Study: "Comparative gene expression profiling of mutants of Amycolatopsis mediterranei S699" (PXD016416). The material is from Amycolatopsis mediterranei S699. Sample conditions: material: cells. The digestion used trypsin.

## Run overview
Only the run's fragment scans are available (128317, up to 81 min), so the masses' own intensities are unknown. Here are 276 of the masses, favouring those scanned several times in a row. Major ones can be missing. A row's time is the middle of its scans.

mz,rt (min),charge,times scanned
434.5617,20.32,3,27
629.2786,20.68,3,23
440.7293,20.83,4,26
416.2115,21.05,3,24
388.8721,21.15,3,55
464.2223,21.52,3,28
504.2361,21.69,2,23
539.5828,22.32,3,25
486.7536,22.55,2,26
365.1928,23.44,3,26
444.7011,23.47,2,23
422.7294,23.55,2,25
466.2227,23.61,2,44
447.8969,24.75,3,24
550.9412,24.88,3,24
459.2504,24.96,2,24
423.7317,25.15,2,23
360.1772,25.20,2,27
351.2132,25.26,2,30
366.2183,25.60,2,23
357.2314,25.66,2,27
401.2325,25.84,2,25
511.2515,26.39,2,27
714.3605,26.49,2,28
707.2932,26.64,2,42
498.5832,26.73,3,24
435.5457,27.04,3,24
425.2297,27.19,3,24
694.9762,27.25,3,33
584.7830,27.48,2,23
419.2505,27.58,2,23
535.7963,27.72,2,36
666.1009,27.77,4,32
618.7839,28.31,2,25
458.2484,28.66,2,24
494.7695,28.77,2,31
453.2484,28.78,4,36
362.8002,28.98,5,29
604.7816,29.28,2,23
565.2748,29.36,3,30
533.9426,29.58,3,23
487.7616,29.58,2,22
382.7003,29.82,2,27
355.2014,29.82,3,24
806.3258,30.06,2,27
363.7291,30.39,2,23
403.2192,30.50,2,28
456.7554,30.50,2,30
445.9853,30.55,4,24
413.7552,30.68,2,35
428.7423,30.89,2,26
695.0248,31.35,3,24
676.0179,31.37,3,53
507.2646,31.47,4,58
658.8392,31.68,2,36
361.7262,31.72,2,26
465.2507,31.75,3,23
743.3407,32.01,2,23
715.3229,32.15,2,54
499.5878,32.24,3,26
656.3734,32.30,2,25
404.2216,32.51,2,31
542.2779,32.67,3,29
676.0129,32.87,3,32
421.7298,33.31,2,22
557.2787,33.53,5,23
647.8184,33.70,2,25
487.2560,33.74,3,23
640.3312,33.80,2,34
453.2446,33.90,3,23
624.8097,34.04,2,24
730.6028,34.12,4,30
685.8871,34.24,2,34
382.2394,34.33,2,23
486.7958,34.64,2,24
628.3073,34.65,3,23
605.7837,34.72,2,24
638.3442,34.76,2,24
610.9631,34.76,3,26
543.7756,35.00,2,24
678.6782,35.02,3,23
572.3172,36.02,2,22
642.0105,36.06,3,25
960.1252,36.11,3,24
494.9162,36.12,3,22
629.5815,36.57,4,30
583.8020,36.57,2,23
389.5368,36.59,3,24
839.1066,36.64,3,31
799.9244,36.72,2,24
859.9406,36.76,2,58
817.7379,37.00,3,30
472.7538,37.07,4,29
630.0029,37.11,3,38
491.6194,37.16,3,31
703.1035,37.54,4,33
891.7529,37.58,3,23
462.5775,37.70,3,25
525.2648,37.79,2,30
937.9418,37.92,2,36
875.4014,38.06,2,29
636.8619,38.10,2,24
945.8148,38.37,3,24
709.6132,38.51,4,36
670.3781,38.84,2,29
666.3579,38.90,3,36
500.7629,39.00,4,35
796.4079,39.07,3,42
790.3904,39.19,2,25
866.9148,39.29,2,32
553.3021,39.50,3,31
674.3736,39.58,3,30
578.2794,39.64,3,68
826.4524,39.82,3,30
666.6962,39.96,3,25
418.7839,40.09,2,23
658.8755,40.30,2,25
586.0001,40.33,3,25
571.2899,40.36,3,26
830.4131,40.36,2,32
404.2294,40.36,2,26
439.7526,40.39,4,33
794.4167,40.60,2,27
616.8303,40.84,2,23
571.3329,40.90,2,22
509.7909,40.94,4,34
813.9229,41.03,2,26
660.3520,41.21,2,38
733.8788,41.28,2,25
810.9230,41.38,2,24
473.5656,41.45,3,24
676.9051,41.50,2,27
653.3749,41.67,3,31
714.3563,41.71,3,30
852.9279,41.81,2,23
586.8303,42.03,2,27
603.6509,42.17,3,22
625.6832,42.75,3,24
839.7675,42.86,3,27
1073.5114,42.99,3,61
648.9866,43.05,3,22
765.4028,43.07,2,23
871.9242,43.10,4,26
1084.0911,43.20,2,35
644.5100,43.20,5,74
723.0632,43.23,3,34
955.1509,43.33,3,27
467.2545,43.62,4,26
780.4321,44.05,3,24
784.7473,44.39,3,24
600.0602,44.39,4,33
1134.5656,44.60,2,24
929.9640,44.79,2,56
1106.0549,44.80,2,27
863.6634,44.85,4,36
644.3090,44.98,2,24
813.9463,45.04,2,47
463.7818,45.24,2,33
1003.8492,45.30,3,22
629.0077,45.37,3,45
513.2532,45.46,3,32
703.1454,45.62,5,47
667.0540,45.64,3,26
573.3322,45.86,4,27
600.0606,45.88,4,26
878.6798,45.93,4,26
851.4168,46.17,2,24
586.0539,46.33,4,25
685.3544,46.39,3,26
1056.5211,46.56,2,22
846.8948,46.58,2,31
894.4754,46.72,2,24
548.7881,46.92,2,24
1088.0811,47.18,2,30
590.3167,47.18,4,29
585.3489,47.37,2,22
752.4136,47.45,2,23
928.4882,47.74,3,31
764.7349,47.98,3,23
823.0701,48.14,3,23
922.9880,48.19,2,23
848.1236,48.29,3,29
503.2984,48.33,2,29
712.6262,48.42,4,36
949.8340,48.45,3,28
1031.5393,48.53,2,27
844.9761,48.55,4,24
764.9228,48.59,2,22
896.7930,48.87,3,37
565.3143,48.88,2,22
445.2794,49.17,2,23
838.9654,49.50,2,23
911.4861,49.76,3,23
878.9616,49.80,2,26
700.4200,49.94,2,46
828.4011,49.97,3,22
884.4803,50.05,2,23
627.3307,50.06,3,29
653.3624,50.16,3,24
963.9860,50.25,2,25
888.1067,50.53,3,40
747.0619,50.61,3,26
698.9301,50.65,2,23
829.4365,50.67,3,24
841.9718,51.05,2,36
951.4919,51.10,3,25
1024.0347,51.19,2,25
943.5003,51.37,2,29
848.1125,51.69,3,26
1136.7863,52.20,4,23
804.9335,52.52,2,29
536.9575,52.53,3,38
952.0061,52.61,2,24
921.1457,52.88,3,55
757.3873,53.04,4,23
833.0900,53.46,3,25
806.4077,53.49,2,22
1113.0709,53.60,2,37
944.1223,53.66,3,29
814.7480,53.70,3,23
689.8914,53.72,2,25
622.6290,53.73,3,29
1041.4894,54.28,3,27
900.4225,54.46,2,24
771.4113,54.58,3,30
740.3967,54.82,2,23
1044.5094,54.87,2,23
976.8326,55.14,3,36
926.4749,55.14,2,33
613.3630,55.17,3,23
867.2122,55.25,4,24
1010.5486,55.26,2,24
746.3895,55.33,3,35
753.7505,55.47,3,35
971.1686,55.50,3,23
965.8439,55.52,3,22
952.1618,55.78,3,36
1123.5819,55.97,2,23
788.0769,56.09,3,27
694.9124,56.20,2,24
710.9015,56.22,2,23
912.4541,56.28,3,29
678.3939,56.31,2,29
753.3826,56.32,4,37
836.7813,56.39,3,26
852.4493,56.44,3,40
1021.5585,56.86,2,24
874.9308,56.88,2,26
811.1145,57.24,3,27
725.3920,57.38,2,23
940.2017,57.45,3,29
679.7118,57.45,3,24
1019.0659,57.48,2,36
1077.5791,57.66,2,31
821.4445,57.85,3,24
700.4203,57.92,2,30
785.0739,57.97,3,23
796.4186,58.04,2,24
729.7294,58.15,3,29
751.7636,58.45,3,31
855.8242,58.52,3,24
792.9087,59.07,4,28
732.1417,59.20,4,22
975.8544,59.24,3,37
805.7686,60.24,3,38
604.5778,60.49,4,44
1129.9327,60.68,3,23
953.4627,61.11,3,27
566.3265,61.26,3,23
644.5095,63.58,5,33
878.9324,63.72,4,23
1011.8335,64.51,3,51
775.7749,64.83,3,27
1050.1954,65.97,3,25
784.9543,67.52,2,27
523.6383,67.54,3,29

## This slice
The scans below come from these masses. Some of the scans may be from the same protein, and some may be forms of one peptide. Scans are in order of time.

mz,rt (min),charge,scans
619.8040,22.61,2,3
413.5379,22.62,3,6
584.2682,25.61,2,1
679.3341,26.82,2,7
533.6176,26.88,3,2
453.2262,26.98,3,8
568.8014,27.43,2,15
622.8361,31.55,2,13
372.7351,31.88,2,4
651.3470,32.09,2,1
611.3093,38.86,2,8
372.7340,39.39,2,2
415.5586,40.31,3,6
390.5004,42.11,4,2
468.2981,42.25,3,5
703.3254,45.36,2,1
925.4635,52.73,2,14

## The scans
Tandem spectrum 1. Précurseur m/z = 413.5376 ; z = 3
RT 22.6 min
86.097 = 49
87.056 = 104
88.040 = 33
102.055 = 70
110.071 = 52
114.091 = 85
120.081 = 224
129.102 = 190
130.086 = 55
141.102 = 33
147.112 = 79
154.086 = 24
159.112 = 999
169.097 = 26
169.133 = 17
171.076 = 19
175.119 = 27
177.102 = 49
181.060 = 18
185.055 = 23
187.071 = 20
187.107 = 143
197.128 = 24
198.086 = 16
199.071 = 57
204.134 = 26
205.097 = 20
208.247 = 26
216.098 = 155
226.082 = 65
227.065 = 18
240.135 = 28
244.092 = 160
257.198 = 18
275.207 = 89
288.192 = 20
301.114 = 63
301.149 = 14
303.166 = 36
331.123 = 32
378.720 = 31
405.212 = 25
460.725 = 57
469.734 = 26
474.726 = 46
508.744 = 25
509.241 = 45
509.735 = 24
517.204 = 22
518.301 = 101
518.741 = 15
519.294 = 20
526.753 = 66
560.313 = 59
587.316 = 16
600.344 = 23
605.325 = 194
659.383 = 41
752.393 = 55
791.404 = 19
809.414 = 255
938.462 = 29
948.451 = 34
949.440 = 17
Candidate: SVNEGFSGGEKK (confident, 99%)
Protein: Fe-S cluster assembly ATP-binding protein (RAM_14390, A0A9R0U870)
Assignments:
147.112: y1
275.207: y2
605.325: y6
303.166: y6++
752.393: y7
809.414: y8
405.212: y8++
938.462: y9
469.734: y9++
526.753: y10++
187.107: b2
301.149: b3
129.102: y1-H2O
130.086: y1-NH3
257.198: y2-H2O
587.316: y6-H2O
791.404: y8-H2O
460.725: y9-H2O++
169.097: b2-H2O
159.112: a2
177.102: internal GF-CO
187.071: internal EG
205.097: internal GF
216.098: internal NE-CO
226.082: internal NE-H2O
244.092: internal NE
301.114: internal NEG
331.123: internal SGGE
87.056: Imm-N
102.055: Imm-E
120.081: Imm-F

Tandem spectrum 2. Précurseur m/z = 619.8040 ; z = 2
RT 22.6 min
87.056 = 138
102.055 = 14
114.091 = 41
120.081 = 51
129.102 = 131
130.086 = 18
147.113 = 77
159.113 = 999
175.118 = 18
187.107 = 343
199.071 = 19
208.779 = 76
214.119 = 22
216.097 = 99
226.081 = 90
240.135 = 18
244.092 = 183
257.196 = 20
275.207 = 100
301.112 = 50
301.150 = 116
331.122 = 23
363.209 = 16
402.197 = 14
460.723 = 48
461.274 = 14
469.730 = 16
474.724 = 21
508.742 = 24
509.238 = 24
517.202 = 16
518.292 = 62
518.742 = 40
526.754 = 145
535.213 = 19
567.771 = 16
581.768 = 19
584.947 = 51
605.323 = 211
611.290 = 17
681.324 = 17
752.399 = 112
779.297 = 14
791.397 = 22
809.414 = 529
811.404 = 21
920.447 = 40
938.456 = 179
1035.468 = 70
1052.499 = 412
Same neutral mass as scan 1, at another charge and at about the same time. Shared peaks include that scan's y1, y2, y6, y7, y8, y9, y9++ and y10++.
Candidate: SVNEGFSGGEKK (confident, 99%)
Protein: Fe-S cluster assembly ATP-binding protein (RAM_14390, A0A9R0U870)
Assignments:
147.113: y1
275.207: y2
461.274: y4
518.292: y5
605.323: y6
752.399: y7
809.414: y8
938.456: y9
469.730: y9++
1052.499: y10
526.754: y10++
187.107: b2
301.150: b3
129.102: y1-H2O
130.086: y1-NH3
257.196: y2-H2O
791.397: y8-H2O
920.447: y9-H2O
460.723: y9-H2O++
1035.468: y10-NH3
567.771: y11-NH3++
159.113: a2
611.290: precursor-NH3++
214.119: internal VN
216.097: internal NE-CO
226.081: internal NE-H2O
244.092: internal NE
301.112: internal NEG
331.122: internal SGGE
87.056: Imm-N
102.055: Imm-E
120.081: Imm-F

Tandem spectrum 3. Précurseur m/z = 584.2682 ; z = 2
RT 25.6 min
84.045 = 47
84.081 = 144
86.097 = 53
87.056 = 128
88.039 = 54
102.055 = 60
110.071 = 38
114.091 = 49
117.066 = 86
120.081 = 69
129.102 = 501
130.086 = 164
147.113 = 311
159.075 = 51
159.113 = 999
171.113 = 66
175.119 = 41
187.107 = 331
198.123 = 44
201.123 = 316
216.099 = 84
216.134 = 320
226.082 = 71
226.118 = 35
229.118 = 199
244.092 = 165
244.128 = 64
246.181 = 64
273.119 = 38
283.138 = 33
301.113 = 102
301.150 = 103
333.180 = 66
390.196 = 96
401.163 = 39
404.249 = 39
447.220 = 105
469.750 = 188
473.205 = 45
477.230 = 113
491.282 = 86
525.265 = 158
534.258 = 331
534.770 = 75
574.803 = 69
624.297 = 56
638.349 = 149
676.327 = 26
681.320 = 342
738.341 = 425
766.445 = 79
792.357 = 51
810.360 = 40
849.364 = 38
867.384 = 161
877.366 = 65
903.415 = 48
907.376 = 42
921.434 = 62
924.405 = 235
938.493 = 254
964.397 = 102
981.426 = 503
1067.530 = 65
Relative to scan 1, this peptide measures about 71.07 Da lighter. The peaks in common include scan 1's b2, b3 and y1. Shifted by that mass: that scan's y7 to 681.320 (y6 here), y8 to 738.341 (y7 here), y9 to 867.384 (y8 here).
Candidate: SVNEGFSGGE(cam)K (likely, 70%)
Protein: Fe-S cluster assembly ATP-binding protein (RAM_14390, A0A9R0U870), if the peptide is right
Assignments:
147.113: y1
333.180: y2
390.196: y3
447.220: y4
681.320: y6
738.341: y7
867.384: y8
981.426: y9
187.107: b2
301.150: b3
129.102: y1-H2O
130.086: y1-NH3
964.397: y9-NH3
283.138: b3-H2O
159.113: a2
216.099: internal NE-CO
226.082: internal NE-H2O
244.092: internal NE
301.113: internal NEG
84.045: Imm-E-H2O
84.081: Imm-K-NH3
87.056: Imm-N
102.055: Imm-E
120.081: Imm-F

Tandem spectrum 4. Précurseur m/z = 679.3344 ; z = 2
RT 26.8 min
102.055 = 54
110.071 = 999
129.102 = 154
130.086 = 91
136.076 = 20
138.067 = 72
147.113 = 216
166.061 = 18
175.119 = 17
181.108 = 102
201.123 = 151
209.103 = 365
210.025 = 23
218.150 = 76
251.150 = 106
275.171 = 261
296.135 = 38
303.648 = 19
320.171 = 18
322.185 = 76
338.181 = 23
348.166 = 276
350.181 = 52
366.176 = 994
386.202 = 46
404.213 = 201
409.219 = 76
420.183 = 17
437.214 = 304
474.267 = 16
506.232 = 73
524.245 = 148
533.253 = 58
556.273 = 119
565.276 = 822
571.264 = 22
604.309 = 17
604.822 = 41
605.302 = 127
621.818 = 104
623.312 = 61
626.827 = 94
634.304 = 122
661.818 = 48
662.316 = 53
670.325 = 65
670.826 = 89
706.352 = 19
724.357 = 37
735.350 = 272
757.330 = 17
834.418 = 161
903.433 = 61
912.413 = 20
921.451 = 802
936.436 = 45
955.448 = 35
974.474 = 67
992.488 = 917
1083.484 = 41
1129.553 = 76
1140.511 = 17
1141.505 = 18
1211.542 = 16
Candidate: DLHASVTTEEGAK (confident, 99%)
Protein: Fe-S cluster assembly ATP-binding protein (RAM_14390, A0A9R0U870)
Assignments:
147.113: y1
218.150: y2
275.171: y3
404.213: y4
533.253: y5
634.304: y6
735.350: y7
834.418: y8
921.451: y9
992.488: y10
1129.553: y11
565.276: y11++
621.818: y12++
366.176: b3
437.214: b4
524.245: b5
623.312: b6
724.357: b7
1083.484: b10
1140.511: b11
1211.542: b12
129.102: y1-H2O
130.086: y1-NH3
386.202: y4-H2O
903.433: y9-H2O
974.474: y10-H2O
556.273: y11-H2O++
348.166: b3-H2O
506.232: b5-H2O
605.302: b6-H2O
706.352: b7-H2O
936.436: b9-H2O
201.123: a2
338.181: a3
409.219: a4
670.325: precursor-H2O++
181.108: internal HA-CO
209.103: internal HA
251.150: internal LH
296.135: internal HAS
322.185: internal LHA
102.055: Imm-E
110.071: Imm-H
670.826: precursor-H2O++ M+1
1141.505: b11 M+1

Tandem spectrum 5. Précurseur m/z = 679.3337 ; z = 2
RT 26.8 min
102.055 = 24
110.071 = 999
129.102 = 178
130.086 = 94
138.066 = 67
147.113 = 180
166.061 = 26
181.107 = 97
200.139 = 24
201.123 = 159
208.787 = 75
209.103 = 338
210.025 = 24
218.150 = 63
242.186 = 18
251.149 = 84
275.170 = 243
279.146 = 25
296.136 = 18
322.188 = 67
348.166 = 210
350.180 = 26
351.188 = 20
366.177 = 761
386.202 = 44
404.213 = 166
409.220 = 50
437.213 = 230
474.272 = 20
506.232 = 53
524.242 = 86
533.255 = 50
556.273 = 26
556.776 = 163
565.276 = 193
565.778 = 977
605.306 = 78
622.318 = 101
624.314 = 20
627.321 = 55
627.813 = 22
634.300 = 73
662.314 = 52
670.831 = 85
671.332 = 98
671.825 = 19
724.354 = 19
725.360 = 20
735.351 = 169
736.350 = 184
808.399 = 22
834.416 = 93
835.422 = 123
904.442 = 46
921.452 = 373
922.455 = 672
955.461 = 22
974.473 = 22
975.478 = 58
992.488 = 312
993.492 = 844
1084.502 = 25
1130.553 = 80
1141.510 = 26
Same precursor as scan 4 and at about the same time. Recurring here: scan 4's y4, y5, y6, y7, y8, y9, y10 and y11++.
Candidate: DLHASVTTEEGAK (confident, 99%)
Protein: Fe-S cluster assembly ATP-binding protein (RAM_14390, A0A9R0U870)
Assignments:
147.113: y1
218.150: y2
275.170: y3
404.213: y4
533.255: y5
634.300: y6
735.351: y7
834.416: y8
921.452: y9
992.488: y10
565.276: y11++
366.177: b3
437.213: b4
524.242: b5
724.354: b7
129.102: y1-H2O
130.086: y1-NH3
200.139: y2-H2O
386.202: y4-H2O
974.473: y10-H2O
556.273: y11-H2O++
348.166: b3-H2O
506.232: b5-H2O
605.306: b6-H2O
201.123: a2
409.220: a4
181.107: internal HA-CO
209.103: internal HA
251.149: internal LH
296.136: internal HAS
322.188: internal LHA
102.055: Imm-E
110.071: Imm-H

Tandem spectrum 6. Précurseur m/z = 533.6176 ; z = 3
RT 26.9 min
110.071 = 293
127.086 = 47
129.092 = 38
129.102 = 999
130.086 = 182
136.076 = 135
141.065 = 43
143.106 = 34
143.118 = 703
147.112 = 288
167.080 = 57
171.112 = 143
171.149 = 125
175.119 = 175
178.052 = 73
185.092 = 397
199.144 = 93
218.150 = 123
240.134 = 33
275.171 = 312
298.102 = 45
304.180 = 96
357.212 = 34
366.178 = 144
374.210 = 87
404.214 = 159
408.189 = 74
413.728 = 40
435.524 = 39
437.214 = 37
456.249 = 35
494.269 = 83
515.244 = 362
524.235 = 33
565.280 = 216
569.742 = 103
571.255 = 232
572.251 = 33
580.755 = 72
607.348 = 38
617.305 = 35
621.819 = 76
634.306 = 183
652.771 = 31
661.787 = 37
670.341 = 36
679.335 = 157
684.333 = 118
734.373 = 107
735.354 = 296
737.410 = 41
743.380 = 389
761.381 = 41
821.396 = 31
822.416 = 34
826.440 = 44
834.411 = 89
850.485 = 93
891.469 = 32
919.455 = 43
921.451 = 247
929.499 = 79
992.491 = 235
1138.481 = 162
Compared with scan 4, the neutral mass is about 241.18 Da heavier. Recurring here: that scan's y4, y6, y7, y8, y9, y10, y11++ and y12++. Shifted by that mass: scan 4's b3 to 607.348 (b5 here).
Candidate: IKDLHASVTTEEGAK (confident, 99%)
Protein: Fe-S cluster assembly ATP-binding protein (RAM_14390, A0A9R0U870)
Assignments:
147.112: y1
218.150: y2
275.171: y3
404.214: y4
634.306: y6
735.354: y7
834.411: y8
921.451: y9
992.491: y10
565.280: y11++
621.819: y12++
679.335: y13++
743.380: y14++
357.212: b3
607.348: b5
304.180: b5++
129.102: y1-H2O
130.086: y1-NH3
515.244: y5-H2O
734.373: y14-H2O++
374.210: b7-H2O++
366.178: internal DLH
437.214: internal DLHA
494.269: internal KDLH
110.071: Imm-H

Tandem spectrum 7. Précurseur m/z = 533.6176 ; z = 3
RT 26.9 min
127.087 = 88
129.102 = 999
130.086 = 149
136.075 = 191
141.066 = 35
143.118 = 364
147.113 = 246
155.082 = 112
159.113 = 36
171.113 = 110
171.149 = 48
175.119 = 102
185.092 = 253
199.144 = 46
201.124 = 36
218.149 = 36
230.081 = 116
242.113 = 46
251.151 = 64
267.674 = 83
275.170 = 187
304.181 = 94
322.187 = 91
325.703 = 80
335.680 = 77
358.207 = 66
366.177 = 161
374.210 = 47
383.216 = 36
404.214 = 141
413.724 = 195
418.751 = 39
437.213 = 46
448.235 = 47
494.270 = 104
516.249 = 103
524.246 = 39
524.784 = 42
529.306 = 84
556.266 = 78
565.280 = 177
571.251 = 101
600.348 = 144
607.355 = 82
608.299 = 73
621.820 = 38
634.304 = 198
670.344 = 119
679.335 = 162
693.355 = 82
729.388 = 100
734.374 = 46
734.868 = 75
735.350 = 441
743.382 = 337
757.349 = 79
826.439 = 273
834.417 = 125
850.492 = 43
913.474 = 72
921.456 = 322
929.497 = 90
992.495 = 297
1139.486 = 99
Same precursor as scan 6 and at about the same time. The peaks in common include that scan's y7, y8, y9, y10, y11++, y12++, y13++ and y14++.
Candidate: IKDLHASVTTEEGAK (confident, 99%)
Protein: Fe-S cluster assembly ATP-binding protein (RAM_14390, A0A9R0U870)
Assignments:
147.113: y1
218.149: y2
275.170: y3
404.214: y4
634.304: y6
735.350: y7
834.417: y8
921.456: y9
992.495: y10
565.280: y11++
621.820: y12++
679.335: y13++
743.382: y14++
607.355: b5
304.181: b5++
383.216: b7++
129.102: y1-H2O
130.086: y1-NH3
201.124: y2-NH3
556.266: y11-H2O++
734.374: y14-H2O++
734.868: y14-NH3++
374.210: b7-H2O++
322.187: internal LHA
366.177: internal DLH
437.213: internal DLHA
494.270: internal KDLH

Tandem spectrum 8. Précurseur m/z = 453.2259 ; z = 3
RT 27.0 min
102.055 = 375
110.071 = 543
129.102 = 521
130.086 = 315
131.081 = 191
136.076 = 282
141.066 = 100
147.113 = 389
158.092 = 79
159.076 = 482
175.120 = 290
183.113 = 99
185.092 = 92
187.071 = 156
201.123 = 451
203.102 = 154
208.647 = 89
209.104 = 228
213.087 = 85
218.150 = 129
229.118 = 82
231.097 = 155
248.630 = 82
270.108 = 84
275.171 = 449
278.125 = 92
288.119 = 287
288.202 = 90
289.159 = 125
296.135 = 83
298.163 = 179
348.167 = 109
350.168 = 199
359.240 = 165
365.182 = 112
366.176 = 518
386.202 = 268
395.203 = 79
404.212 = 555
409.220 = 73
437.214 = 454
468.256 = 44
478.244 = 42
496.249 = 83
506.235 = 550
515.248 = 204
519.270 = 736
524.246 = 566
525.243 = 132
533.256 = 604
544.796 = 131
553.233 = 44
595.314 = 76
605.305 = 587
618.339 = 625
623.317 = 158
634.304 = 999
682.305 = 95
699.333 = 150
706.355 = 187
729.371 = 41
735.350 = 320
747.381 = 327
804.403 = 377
The same neutral mass as scan 4, in a different charge state and at about the same time. Recurring here: that scan's b6, y1, y2, y3, y4, y5, y6 and y7.
Candidate: DLHASVTTEEGAK (confident, 99%)
Protein: Fe-S cluster assembly ATP-binding protein (RAM_14390, A0A9R0U870)
Assignments:
147.113: y1
218.150: y2
275.171: y3
404.212: y4
533.256: y5
634.304: y6
735.350: y7
229.118: b2
366.176: b3
437.214: b4
524.246: b5
623.317: b6
129.102: y1-H2O
130.086: y1-NH3
386.202: y4-H2O
515.248: y5-H2O
348.167: b3-H2O
506.235: b5-H2O
605.305: b6-H2O
706.355: b7-H2O
201.123: a2
409.220: a4
496.249: a5
131.081: internal AS-CO
141.066: internal AS-H2O
159.076: internal AS
185.092: internal TT-H2O
187.071: internal EG
203.102: internal TT
209.104: internal HA
213.087: internal TE-H2O
231.097: internal TE
278.125: internal HAS-H2O
296.135: internal HAS
395.203: internal HASV
102.055: Imm-E
110.071: Imm-H

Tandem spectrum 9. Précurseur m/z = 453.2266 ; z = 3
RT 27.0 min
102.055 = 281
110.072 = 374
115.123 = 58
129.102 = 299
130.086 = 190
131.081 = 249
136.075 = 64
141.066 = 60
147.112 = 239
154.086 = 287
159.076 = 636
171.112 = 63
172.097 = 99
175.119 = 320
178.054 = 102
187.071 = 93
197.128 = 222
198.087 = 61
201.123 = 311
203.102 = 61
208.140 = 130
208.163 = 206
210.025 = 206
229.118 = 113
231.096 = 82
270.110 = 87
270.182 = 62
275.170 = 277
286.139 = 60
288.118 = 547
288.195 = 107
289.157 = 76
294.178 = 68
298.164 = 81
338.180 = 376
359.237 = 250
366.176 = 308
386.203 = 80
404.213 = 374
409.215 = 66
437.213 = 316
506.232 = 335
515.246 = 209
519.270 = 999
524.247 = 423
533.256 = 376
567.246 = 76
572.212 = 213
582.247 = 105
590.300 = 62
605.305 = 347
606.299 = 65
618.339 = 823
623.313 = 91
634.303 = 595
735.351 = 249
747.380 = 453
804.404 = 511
The same precursor as scan 8 and at about the same time. Shared peaks include scan 8's b5, b6, y1, y3, y4, y5, y6 and y7.
Candidate: DLHASVTTEEGAK (confident, 99%)
Protein: Fe-S cluster assembly ATP-binding protein (RAM_14390, A0A9R0U870)
Assignments:
147.112: y1
275.170: y3
404.213: y4
533.256: y5
634.303: y6
735.351: y7
229.118: b2
366.176: b3
437.213: b4
524.247: b5
623.313: b6
129.102: y1-H2O
130.086: y1-NH3
386.203: y4-H2O
515.246: y5-H2O
506.232: b5-H2O
605.305: b6-H2O
201.123: a2
338.180: a3
131.081: internal AS-CO
141.066: internal AS-H2O
159.076: internal AS
187.071: internal EG
203.102: internal TT
231.096: internal TE
102.055: Imm-E
110.072: Imm-H

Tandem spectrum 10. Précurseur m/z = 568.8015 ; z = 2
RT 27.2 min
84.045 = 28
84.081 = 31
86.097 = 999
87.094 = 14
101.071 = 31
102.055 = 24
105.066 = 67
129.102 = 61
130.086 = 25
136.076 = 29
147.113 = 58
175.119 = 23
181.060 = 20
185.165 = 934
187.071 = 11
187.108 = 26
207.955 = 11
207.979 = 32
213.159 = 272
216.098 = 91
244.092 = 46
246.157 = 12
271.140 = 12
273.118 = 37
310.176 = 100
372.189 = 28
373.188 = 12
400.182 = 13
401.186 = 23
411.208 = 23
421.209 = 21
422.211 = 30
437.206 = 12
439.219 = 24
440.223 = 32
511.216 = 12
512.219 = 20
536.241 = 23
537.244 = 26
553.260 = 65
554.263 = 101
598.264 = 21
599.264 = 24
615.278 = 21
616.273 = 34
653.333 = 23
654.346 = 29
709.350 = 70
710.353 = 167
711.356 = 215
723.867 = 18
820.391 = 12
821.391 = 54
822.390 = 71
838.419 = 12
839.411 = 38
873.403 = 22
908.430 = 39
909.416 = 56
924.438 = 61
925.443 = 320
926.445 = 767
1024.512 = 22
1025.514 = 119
Candidate: IVSQGVNEYK (confident, 99%)
Protein: Fe-S cluster assembly ATP-binding protein (RAM_14390, A0A9R0U870)
Assignments:
147.113: y1
310.176: y2
439.219: y3
553.260: y4
709.350: y6
924.438: y8
213.159: b2
129.102: y1-H2O
130.086: y1-NH3
421.209: y3-H2O
820.391: y7-NH3
185.165: a2
187.108: internal VS
216.098: internal SQ
244.092: internal NE
271.140: internal GVN
273.118: internal SQG
372.189: internal VSQG
400.182: internal GVNE
84.045: Imm-E-H2O
84.081: Imm-K-NH3
86.097: Imm-L/I
101.071: Imm-Q
102.055: Imm-E
136.076: Imm-Y

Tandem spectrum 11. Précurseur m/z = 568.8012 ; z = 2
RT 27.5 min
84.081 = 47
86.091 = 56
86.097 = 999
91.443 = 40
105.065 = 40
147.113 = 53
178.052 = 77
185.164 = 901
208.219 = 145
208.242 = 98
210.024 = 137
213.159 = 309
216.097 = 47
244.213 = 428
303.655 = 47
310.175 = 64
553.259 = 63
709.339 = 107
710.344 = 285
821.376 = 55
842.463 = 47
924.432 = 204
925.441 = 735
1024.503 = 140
Same precursor as scan 10 and at about the same time. The peaks in common include scan 10's b2, y1, y2, y4 and y8.
Candidate: IVSQGVNEYK (confident, 99%)
Protein: Fe-S cluster assembly ATP-binding protein (RAM_14390, A0A9R0U870)
Assignments:
147.113: y1
310.175: y2
553.259: y4
924.432: y8
213.159: b2
185.164: a2
216.097: internal SQ
84.081: Imm-K-NH3
86.097: Imm-L/I

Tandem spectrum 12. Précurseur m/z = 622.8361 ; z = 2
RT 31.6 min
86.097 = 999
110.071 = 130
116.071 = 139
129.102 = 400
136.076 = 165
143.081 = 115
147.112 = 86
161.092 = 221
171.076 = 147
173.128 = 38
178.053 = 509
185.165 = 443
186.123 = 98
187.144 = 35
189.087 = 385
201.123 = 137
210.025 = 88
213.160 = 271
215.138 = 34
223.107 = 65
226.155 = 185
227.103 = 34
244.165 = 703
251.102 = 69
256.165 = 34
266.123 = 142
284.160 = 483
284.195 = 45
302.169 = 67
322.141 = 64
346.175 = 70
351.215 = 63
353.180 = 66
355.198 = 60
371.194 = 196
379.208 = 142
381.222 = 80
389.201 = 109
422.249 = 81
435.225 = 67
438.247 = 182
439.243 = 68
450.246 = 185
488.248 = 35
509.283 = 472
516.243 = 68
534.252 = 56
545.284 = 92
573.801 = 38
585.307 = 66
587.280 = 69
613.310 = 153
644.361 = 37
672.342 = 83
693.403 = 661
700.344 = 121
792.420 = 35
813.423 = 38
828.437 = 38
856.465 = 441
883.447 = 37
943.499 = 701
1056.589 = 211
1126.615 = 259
Candidate: STLSYAIAGHPK (confident, 99%)
Protein: Fe-S cluster assembly ATP-binding protein (RAM_14390, A0A9R0U870)
Assignments:
147.112: y1
244.165: y2
381.222: y3
438.247: y4
509.283: y5
693.403: y7
856.465: y8
943.499: y9
1056.589: y10
189.087: b2
302.169: b3
389.201: b4
129.102: y1-H2O
226.155: y2-H2O
171.076: b2-H2O
284.160: b3-H2O
371.194: b4-H2O
534.252: b5-H2O
161.092: a2
173.128: internal LS-CO
187.144: internal TL-CO
201.123: internal LS
215.138: internal TL
223.107: internal SY-CO
251.102: internal SY
256.165: internal AIA
266.123: internal AGH
322.141: internal SYA
379.208: internal IAGH
435.225: internal LSYA
86.097: Imm-L/I
110.071: Imm-H
136.076: Imm-Y

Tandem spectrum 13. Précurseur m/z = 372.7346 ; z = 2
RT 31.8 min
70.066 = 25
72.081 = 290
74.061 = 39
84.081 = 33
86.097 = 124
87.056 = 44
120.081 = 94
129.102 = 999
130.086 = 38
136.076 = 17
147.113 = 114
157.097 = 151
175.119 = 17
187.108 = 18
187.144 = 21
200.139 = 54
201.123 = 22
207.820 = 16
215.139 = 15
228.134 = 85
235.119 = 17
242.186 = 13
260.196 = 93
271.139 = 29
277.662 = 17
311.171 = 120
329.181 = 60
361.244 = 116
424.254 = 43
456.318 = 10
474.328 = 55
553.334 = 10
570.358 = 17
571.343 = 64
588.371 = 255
Candidate: GVNLTIK (confident, 99%)
Protein: Fe-S cluster assembly ATP-binding protein (RAM_14390, A0A9R0U870)
Assignments:
147.113: y1
260.196: y2
361.244: y3
474.328: y4
588.371: y5
157.097: b2
271.139: b3
130.086: y1-NH3
242.186: y2-H2O
456.318: y4-H2O
570.358: y5-H2O
571.343: y5-NH3
129.102: a2
187.144: internal LT-CO
200.139: internal NL-CO
215.139: internal LT
228.134: internal NL
311.171: internal NLT-H2O
329.181: internal NLT
72.081: Imm-V
74.061: Imm-T
84.081: Imm-K-NH3
86.097: Imm-L/I
87.056: Imm-N

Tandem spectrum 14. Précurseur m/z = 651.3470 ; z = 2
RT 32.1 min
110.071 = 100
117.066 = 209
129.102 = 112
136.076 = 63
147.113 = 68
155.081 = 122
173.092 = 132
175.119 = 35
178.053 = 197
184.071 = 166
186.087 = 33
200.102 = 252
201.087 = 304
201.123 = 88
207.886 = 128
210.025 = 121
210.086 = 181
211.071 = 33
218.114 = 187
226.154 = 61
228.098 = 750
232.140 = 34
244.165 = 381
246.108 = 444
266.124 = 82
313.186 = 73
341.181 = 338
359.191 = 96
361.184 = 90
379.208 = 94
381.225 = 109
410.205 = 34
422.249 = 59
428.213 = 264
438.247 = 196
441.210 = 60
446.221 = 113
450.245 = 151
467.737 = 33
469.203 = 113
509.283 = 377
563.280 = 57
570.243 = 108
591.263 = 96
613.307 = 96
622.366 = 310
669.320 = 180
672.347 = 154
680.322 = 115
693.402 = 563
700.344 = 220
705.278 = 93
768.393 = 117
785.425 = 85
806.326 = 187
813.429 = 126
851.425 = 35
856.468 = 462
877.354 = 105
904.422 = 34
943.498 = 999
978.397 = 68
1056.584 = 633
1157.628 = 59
Against scan 12, this peptide measures about 57.02 Da heavier. Recurring here: scan 12's y2, y3, y4, y5, y7, y8, y9 and y10. Moved by the same mass: that scan's b2 to 246.108, b3 to 359.191, b4 to 446.221.
Candidate: (cam)-STLSYAIAGHPK (probable, 85%)
Protein: Fe-S cluster assembly ATP-binding protein (RAM_14390, A0A9R0U870)
Assignments:
147.113: y1
244.165: y2
381.225: y3
438.247: y4
509.283: y5
622.366: y6
693.402: y7
856.468: y8
943.498: y9
1056.584: y10
1157.628: y11
246.108: b2
359.191: b3
446.221: b4
680.322: b6
129.102: y1-H2O
226.154: y2-H2O
228.098: b2-H2O
341.181: b3-H2O
428.213: b4-H2O
117.066: a1
218.114: a2
201.123: internal LS
266.124: internal AGH
313.186: internal AIAG
379.208: internal IAGH
110.071: Imm-H
136.076: Imm-Y

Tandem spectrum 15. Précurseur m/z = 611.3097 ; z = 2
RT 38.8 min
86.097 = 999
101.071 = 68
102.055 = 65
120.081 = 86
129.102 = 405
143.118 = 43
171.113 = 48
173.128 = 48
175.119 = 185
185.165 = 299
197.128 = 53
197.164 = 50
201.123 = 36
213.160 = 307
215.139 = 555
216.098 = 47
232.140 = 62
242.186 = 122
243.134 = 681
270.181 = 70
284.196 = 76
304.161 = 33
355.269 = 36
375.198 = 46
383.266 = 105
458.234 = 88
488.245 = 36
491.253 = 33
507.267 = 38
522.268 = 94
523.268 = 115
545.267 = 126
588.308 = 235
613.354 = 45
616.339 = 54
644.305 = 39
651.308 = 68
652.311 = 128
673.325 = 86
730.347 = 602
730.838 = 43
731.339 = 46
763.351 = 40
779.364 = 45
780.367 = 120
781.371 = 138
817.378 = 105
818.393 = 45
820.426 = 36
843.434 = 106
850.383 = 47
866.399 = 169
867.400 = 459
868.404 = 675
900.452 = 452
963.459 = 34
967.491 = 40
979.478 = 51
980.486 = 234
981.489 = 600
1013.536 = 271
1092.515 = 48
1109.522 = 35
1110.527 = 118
Candidate: LEISQEFAER (confident, 99%)
Protein: Fe-S cluster assembly ATP-binding protein (RAM_14390, A0A9R0U870)
Assignments:
175.119: y1
304.161: y2
375.198: y3
522.268: y4
651.308: y5
779.364: y6
866.399: y7
979.478: y8
243.134: b2
900.452: b8-H2O
215.139: a2
86.097: Imm-L/I
101.071: Imm-Q
102.055: Imm-E
120.081: Imm-F

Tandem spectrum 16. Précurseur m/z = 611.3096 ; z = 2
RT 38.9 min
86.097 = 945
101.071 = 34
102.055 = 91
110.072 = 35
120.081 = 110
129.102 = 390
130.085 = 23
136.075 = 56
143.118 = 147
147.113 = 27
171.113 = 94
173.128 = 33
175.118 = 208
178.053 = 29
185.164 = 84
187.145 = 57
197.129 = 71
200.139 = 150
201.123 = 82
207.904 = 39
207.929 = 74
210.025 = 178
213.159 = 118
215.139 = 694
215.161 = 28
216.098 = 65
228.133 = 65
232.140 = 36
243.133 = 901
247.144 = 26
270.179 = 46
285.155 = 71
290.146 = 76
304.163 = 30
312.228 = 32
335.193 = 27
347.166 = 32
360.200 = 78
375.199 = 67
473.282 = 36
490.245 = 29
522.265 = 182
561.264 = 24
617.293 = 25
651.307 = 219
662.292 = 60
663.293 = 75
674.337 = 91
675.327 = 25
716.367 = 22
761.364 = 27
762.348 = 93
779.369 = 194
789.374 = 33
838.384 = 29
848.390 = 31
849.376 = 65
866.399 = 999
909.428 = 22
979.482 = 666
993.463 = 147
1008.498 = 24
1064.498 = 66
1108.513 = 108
The same precursor as scan 15 and at about the same time. Recurring here: scan 15's y1, y2, y3, y4, y5, y6, y7 and y8.
Candidate: LEISQEFAER (confident, 99%)
Protein: Fe-S cluster assembly ATP-binding protein (RAM_14390, A0A9R0U870)
Assignments:
175.118: y1
304.163: y2
375.199: y3
522.265: y4
651.307: y5
779.369: y6
866.399: y7
979.482: y8
490.245: y8++
243.133: b2
848.390: y7-H2O
849.376: y7-NH3
215.139: a2
173.128: internal IS-CO
201.123: internal IS
216.098: internal SQ
86.097: Imm-L/I
101.071: Imm-Q
102.055: Imm-E
120.081: Imm-F

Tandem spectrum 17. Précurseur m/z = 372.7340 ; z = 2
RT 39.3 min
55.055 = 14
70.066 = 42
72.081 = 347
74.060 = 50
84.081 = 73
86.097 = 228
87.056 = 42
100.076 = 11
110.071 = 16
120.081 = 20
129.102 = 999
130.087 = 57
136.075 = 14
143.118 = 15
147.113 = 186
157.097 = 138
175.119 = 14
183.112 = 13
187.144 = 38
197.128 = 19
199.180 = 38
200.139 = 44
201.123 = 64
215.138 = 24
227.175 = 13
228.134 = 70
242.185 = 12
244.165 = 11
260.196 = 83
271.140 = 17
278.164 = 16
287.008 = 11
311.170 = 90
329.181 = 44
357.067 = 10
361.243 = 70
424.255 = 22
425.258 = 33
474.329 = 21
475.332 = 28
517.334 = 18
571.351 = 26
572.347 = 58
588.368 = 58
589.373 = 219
Same precursor as scan 13, but 7 min later. Shared peaks include that scan's b2, b3, y1, y2, y3, y4 and y5.
Candidate: GVNLTIK (confident, 99%)
Protein: Fe-S cluster assembly ATP-binding protein (RAM_14390, A0A9R0U870)
Assignments:
147.113: y1
260.196: y2
361.243: y3
474.329: y4
588.368: y5
157.097: b2
271.140: b3
130.087: y1-NH3
242.185: y2-H2O
129.102: a2
187.144: internal LT-CO
197.128: internal LT-H2O
200.139: internal NL-CO
215.138: internal LT
228.134: internal NL
311.170: internal NLT-H2O
329.181: internal NLT
72.081: Imm-V
74.060: Imm-T
84.081: Imm-K-NH3
86.097: Imm-L/I
87.056: Imm-N

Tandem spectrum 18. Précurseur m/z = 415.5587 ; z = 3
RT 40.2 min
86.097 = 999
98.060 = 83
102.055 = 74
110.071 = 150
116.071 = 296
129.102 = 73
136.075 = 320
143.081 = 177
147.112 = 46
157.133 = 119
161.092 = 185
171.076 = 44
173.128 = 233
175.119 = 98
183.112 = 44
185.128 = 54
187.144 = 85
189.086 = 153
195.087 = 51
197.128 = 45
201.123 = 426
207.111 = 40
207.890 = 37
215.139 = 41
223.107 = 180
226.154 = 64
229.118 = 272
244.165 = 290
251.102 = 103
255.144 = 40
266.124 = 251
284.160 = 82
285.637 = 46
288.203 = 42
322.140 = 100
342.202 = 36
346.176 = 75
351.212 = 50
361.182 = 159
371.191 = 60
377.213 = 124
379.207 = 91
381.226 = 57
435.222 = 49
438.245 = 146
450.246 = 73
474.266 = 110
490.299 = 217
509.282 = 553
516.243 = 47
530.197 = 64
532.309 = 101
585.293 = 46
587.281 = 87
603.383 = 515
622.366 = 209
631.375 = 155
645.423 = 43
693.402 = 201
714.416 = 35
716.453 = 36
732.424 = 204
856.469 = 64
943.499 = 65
The same neutral mass as scan 12, at another charge, but 9 min later. Shared peaks include scan 12's y1, y2, y3, y4, y5, y7, y8 and y9.
Candidate: STLSYAIAGHPK (confident, 99%)
Protein: Fe-S cluster assembly ATP-binding protein (RAM_14390, A0A9R0U870)
Assignments:
147.112: y1
244.165: y2
381.226: y3
438.245: y4
509.282: y5
255.144: y5++
622.366: y6
693.402: y7
856.469: y8
943.499: y9
189.086: b2
129.102: y1-H2O
226.154: y2-H2O
171.076: b2-H2O
284.160: b3-H2O
371.191: b4-H2O
161.092: a2
157.133: internal AI-CO
173.128: internal LS-CO
183.112: internal LS-H2O
185.128: internal AI
187.144: internal TL-CO
195.087: internal GH
197.128: internal TL-H2O
201.123: internal LS
215.139: internal TL
223.107: internal SY-CO
251.102: internal SY
266.124: internal AGH
322.140: internal SYA
379.207: internal IAGH
435.222: internal LSYA
86.097: Imm-L/I
110.071: Imm-H
136.075: Imm-Y

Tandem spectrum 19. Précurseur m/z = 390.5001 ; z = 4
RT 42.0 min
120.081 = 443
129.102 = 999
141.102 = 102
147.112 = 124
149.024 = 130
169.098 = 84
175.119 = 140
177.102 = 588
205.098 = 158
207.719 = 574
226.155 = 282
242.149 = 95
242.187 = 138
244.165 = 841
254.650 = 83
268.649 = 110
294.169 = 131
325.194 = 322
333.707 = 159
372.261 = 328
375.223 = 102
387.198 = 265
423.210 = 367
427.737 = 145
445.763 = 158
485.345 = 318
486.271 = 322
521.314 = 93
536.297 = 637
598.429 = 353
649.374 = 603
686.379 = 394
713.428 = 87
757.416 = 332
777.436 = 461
Candidate: RHEILQLALLKPK (confident, 99%)
Protein: Fe-S cluster assembly ATP-binding protein (RAM_14390, A0A9R0U870)
Assignments:
147.112: y1
244.165: y2
372.261: y3
485.345: y4
598.429: y5
294.169: b2
423.210: b3
536.297: b4
268.649: b4++
649.374: b5
325.194: b5++
777.436: b6
445.763: b7++
129.102: y1-H2O
226.155: y2-H2O
242.149: internal LQ
242.187: internal LK

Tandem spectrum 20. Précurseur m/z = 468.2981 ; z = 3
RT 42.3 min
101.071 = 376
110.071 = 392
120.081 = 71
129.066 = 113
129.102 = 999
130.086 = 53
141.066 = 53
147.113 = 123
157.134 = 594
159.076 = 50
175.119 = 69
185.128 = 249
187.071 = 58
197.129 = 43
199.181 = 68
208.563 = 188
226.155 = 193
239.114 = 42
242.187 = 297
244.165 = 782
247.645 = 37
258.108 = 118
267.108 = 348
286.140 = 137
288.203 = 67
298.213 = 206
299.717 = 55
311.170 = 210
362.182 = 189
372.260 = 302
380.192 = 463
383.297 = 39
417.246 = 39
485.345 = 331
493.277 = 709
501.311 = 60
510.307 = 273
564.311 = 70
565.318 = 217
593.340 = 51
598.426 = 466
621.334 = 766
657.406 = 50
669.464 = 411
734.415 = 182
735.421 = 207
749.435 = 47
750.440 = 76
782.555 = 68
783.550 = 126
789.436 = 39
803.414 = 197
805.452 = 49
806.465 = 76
Against scan 19, the neutral mass is about 156.10 Da lighter. The peaks in common include that scan's y1, y2, y3, y4 and y5. Shifted by that mass: scan 19's b3 to 267.108 (b2 here), b4 to 380.192 (b3 here), b5 to 493.277 (b4 here), b6 to 621.334 (b5 here).
Candidate: HEILQLALLKPK (confident, 99%)
Protein: Fe-S cluster assembly ATP-binding protein (RAM_14390, A0A9R0U870)
Assignments:
147.113: y1
244.165: y2
372.260: y3
485.345: y4
598.426: y5
299.717: y5++
669.464: y6
782.555: y7
267.108: b2
380.192: b3
493.277: b4
621.334: b5
311.170: b5++
734.415: b6
805.452: b7
129.102: y1-H2O
130.086: y1-NH3
226.155: y2-H2O
362.182: b3-H2O
239.114: a2
593.340: a5
157.134: internal LA-CO
185.128: internal LA
242.187: internal LK
298.213: internal LAL
101.071: Imm-Q
110.071: Imm-H

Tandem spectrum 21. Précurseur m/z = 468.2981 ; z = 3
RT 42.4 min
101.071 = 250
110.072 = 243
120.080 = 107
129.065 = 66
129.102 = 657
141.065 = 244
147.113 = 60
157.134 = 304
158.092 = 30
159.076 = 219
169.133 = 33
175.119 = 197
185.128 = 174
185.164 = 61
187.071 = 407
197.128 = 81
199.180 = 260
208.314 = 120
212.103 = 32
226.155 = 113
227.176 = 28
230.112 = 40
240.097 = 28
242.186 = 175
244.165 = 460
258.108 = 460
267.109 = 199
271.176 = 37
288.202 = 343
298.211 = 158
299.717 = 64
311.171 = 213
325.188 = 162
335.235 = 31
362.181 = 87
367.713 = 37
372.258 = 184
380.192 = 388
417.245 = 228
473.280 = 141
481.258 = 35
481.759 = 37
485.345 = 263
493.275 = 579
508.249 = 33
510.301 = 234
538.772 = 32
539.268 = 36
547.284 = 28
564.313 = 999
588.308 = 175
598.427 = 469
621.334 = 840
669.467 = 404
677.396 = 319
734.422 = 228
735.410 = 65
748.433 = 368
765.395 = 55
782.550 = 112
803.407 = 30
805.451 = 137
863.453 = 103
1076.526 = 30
Same precursor as scan 20 and at about the same time. Recurring here: scan 20's y1, y2, y3, y4, y5, y5++, y6 and y7.
Candidate: HEILQLALLKPK (confident, 99%)
Protein: Fe-S cluster assembly ATP-binding protein (RAM_14390, A0A9R0U870)
Assignments:
147.113: y1
244.165: y2
372.258: y3
485.345: y4
598.427: y5
299.717: y5++
669.467: y6
335.235: y6++
782.550: y7
267.109: b2
380.192: b3
493.275: b4
621.334: b5
311.171: b5++
734.422: b6
367.713: b6++
805.451: b7
129.102: y1-H2O
226.155: y2-H2O
362.181: b3-H2O
298.211: internal LAL
101.071: Imm-Q
110.072: Imm-H
Likely interfering peptide: ADALFEIR, charge 2, m/z 467.75; its peaks: y1 175.119, b2 187.071, b3 258.108, y2 288.202, y3 417.245, y4 564.313, y5 677.396, y6 748.433

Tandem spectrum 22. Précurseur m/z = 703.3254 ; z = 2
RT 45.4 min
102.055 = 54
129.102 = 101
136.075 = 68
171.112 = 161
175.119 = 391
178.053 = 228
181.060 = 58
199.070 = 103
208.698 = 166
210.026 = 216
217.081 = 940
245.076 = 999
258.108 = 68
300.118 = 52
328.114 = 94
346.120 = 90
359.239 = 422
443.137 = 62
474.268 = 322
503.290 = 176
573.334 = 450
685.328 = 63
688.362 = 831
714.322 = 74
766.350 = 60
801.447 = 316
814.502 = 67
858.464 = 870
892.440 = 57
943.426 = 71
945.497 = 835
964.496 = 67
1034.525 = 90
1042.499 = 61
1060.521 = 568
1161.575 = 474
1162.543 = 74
Candidate: DETDSGLDVDALR (confident, 99%)
Protein: Fe-S cluster assembly ATP-binding protein (RAM_14390, A0A9R0U870)
Assignments:
175.119: y1
359.239: y3
474.268: y4
573.334: y5
688.362: y6
801.447: y7
858.464: y8
945.497: y9
1060.521: y10
1161.575: y11
245.076: b2
346.120: b3
328.114: b3-H2O
443.137: b4-H2O
217.081: a2
171.112: internal GL
102.055: Imm-E

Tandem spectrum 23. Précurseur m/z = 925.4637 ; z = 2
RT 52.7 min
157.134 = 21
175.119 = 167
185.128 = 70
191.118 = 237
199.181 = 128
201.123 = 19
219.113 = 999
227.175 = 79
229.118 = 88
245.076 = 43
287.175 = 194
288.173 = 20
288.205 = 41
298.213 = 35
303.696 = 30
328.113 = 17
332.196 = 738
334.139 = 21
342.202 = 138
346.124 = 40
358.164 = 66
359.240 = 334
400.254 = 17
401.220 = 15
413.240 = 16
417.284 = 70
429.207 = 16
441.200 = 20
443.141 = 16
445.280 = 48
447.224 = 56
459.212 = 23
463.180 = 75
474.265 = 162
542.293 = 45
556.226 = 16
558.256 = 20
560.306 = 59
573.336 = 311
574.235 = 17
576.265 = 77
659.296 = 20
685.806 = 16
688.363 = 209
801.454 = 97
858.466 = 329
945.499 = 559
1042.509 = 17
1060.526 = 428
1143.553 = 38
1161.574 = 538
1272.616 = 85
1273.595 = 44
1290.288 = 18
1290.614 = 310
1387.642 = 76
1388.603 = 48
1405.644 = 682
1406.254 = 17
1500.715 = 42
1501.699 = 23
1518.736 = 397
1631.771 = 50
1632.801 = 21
Against scan 22, this peptide measures about 444.28 Da heavier. Recurring here: that scan's y3, y4, y5, y6, y8, y9, y10 and y11.
Candidate: FAILDETDSGLDVDALR (confident, 99%)
Protein: Fe-S cluster assembly ATP-binding protein (RAM_14390, A0A9R0U870)
Assignments:
175.119: y1
288.205: y2
359.240: y3
474.265: y4
573.336: y5
688.363: y6
858.466: y8
945.499: y9
1060.526: y10
1161.574: y11
1290.614: y12
1405.644: y13
1518.736: y14
219.113: b2
332.196: b3
445.280: b4
560.306: b5
1042.509: y10-H2O
1143.553: y11-H2O
1272.616: y12-H2O
1273.595: y12-NH3
1387.642: y13-H2O
1500.715: y14-H2O
1501.699: y14-NH3
542.293: b5-H2O
191.118: a2
417.284: a4
157.134: internal AI-CO
185.128: internal AI
199.181: internal IL-CO
201.123: internal LD-CO
227.175: internal IL
229.118: internal LD
245.076: internal DE
298.213: internal AIL
328.113: internal DET-H2O
342.202: internal ILD
346.124: internal DET
413.240: internal AILD
459.212: internal LDET

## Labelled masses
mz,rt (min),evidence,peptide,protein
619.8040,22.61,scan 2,SVNEGFSGGEKK,Fe-S cluster assembly ATP-binding protein (A0A9R0U870)
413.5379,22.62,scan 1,SVNEGFSGGEKK,Fe-S cluster assembly ATP-binding protein (A0A9R0U870)
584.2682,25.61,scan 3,SVNEGFSGGE(cam)K (uncertain),"Fe-S cluster assembly ATP-binding protein (A0A9R0U870), if the peptide is right"
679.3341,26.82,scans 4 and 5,DLHASVTTEEGAK,Fe-S cluster assembly ATP-binding protein (A0A9R0U870)
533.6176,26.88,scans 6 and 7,IKDLHASVTTEEGAK,Fe-S cluster assembly ATP-binding protein (A0A9R0U870)
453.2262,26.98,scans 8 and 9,DLHASVTTEEGAK,Fe-S cluster assembly ATP-binding protein (A0A9R0U870)
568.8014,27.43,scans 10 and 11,IVSQGVNEYK,Fe-S cluster assembly ATP-binding protein (A0A9R0U870)
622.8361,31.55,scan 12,STLSYAIAGHPK,Fe-S cluster assembly ATP-binding protein (A0A9R0U870)
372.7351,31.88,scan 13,GVNLTIK,Fe-S cluster assembly ATP-binding protein (A0A9R0U870)
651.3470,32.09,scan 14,(cam)-STLSYAIAGHPK,Fe-S cluster assembly ATP-binding protein (A0A9R0U870)
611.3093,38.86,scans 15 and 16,LEISQEFAER,Fe-S cluster assembly ATP-binding protein (A0A9R0U870)
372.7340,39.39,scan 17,GVNLTIK,Fe-S cluster assembly ATP-binding protein (A0A9R0U870)
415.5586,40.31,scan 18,STLSYAIAGHPK,Fe-S cluster assembly ATP-binding protein (A0A9R0U870)
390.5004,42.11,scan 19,RHEILQLALLKPK,Fe-S cluster assembly ATP-binding protein (A0A9R0U870)
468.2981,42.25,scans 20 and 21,HEILQLALLKPK,Fe-S cluster assembly ATP-binding protein (A0A9R0U870)
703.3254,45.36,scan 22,DETDSGLDVDALR,Fe-S cluster assembly ATP-binding protein (A0A9R0U870)
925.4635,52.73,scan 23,FAILDETDSGLDVDALR,Fe-S cluster assembly ATP-binding protein (A0A9R0U870)

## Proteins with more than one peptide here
- Scans 1, 2, 4, 5, 6, 7, 8, 9, 10, 11, 12, 13, 14, 15, 16, 17, 18, 19, 20, 21, 22 and 23: 11 peptides of Fe-S cluster assembly ATP-binding protein (RAM_14390, A0A9R0U870). These scans cover residues 6-20, 25-31, 47-58 and 133-194 of its 256 residues. Scan 3 may belong here too.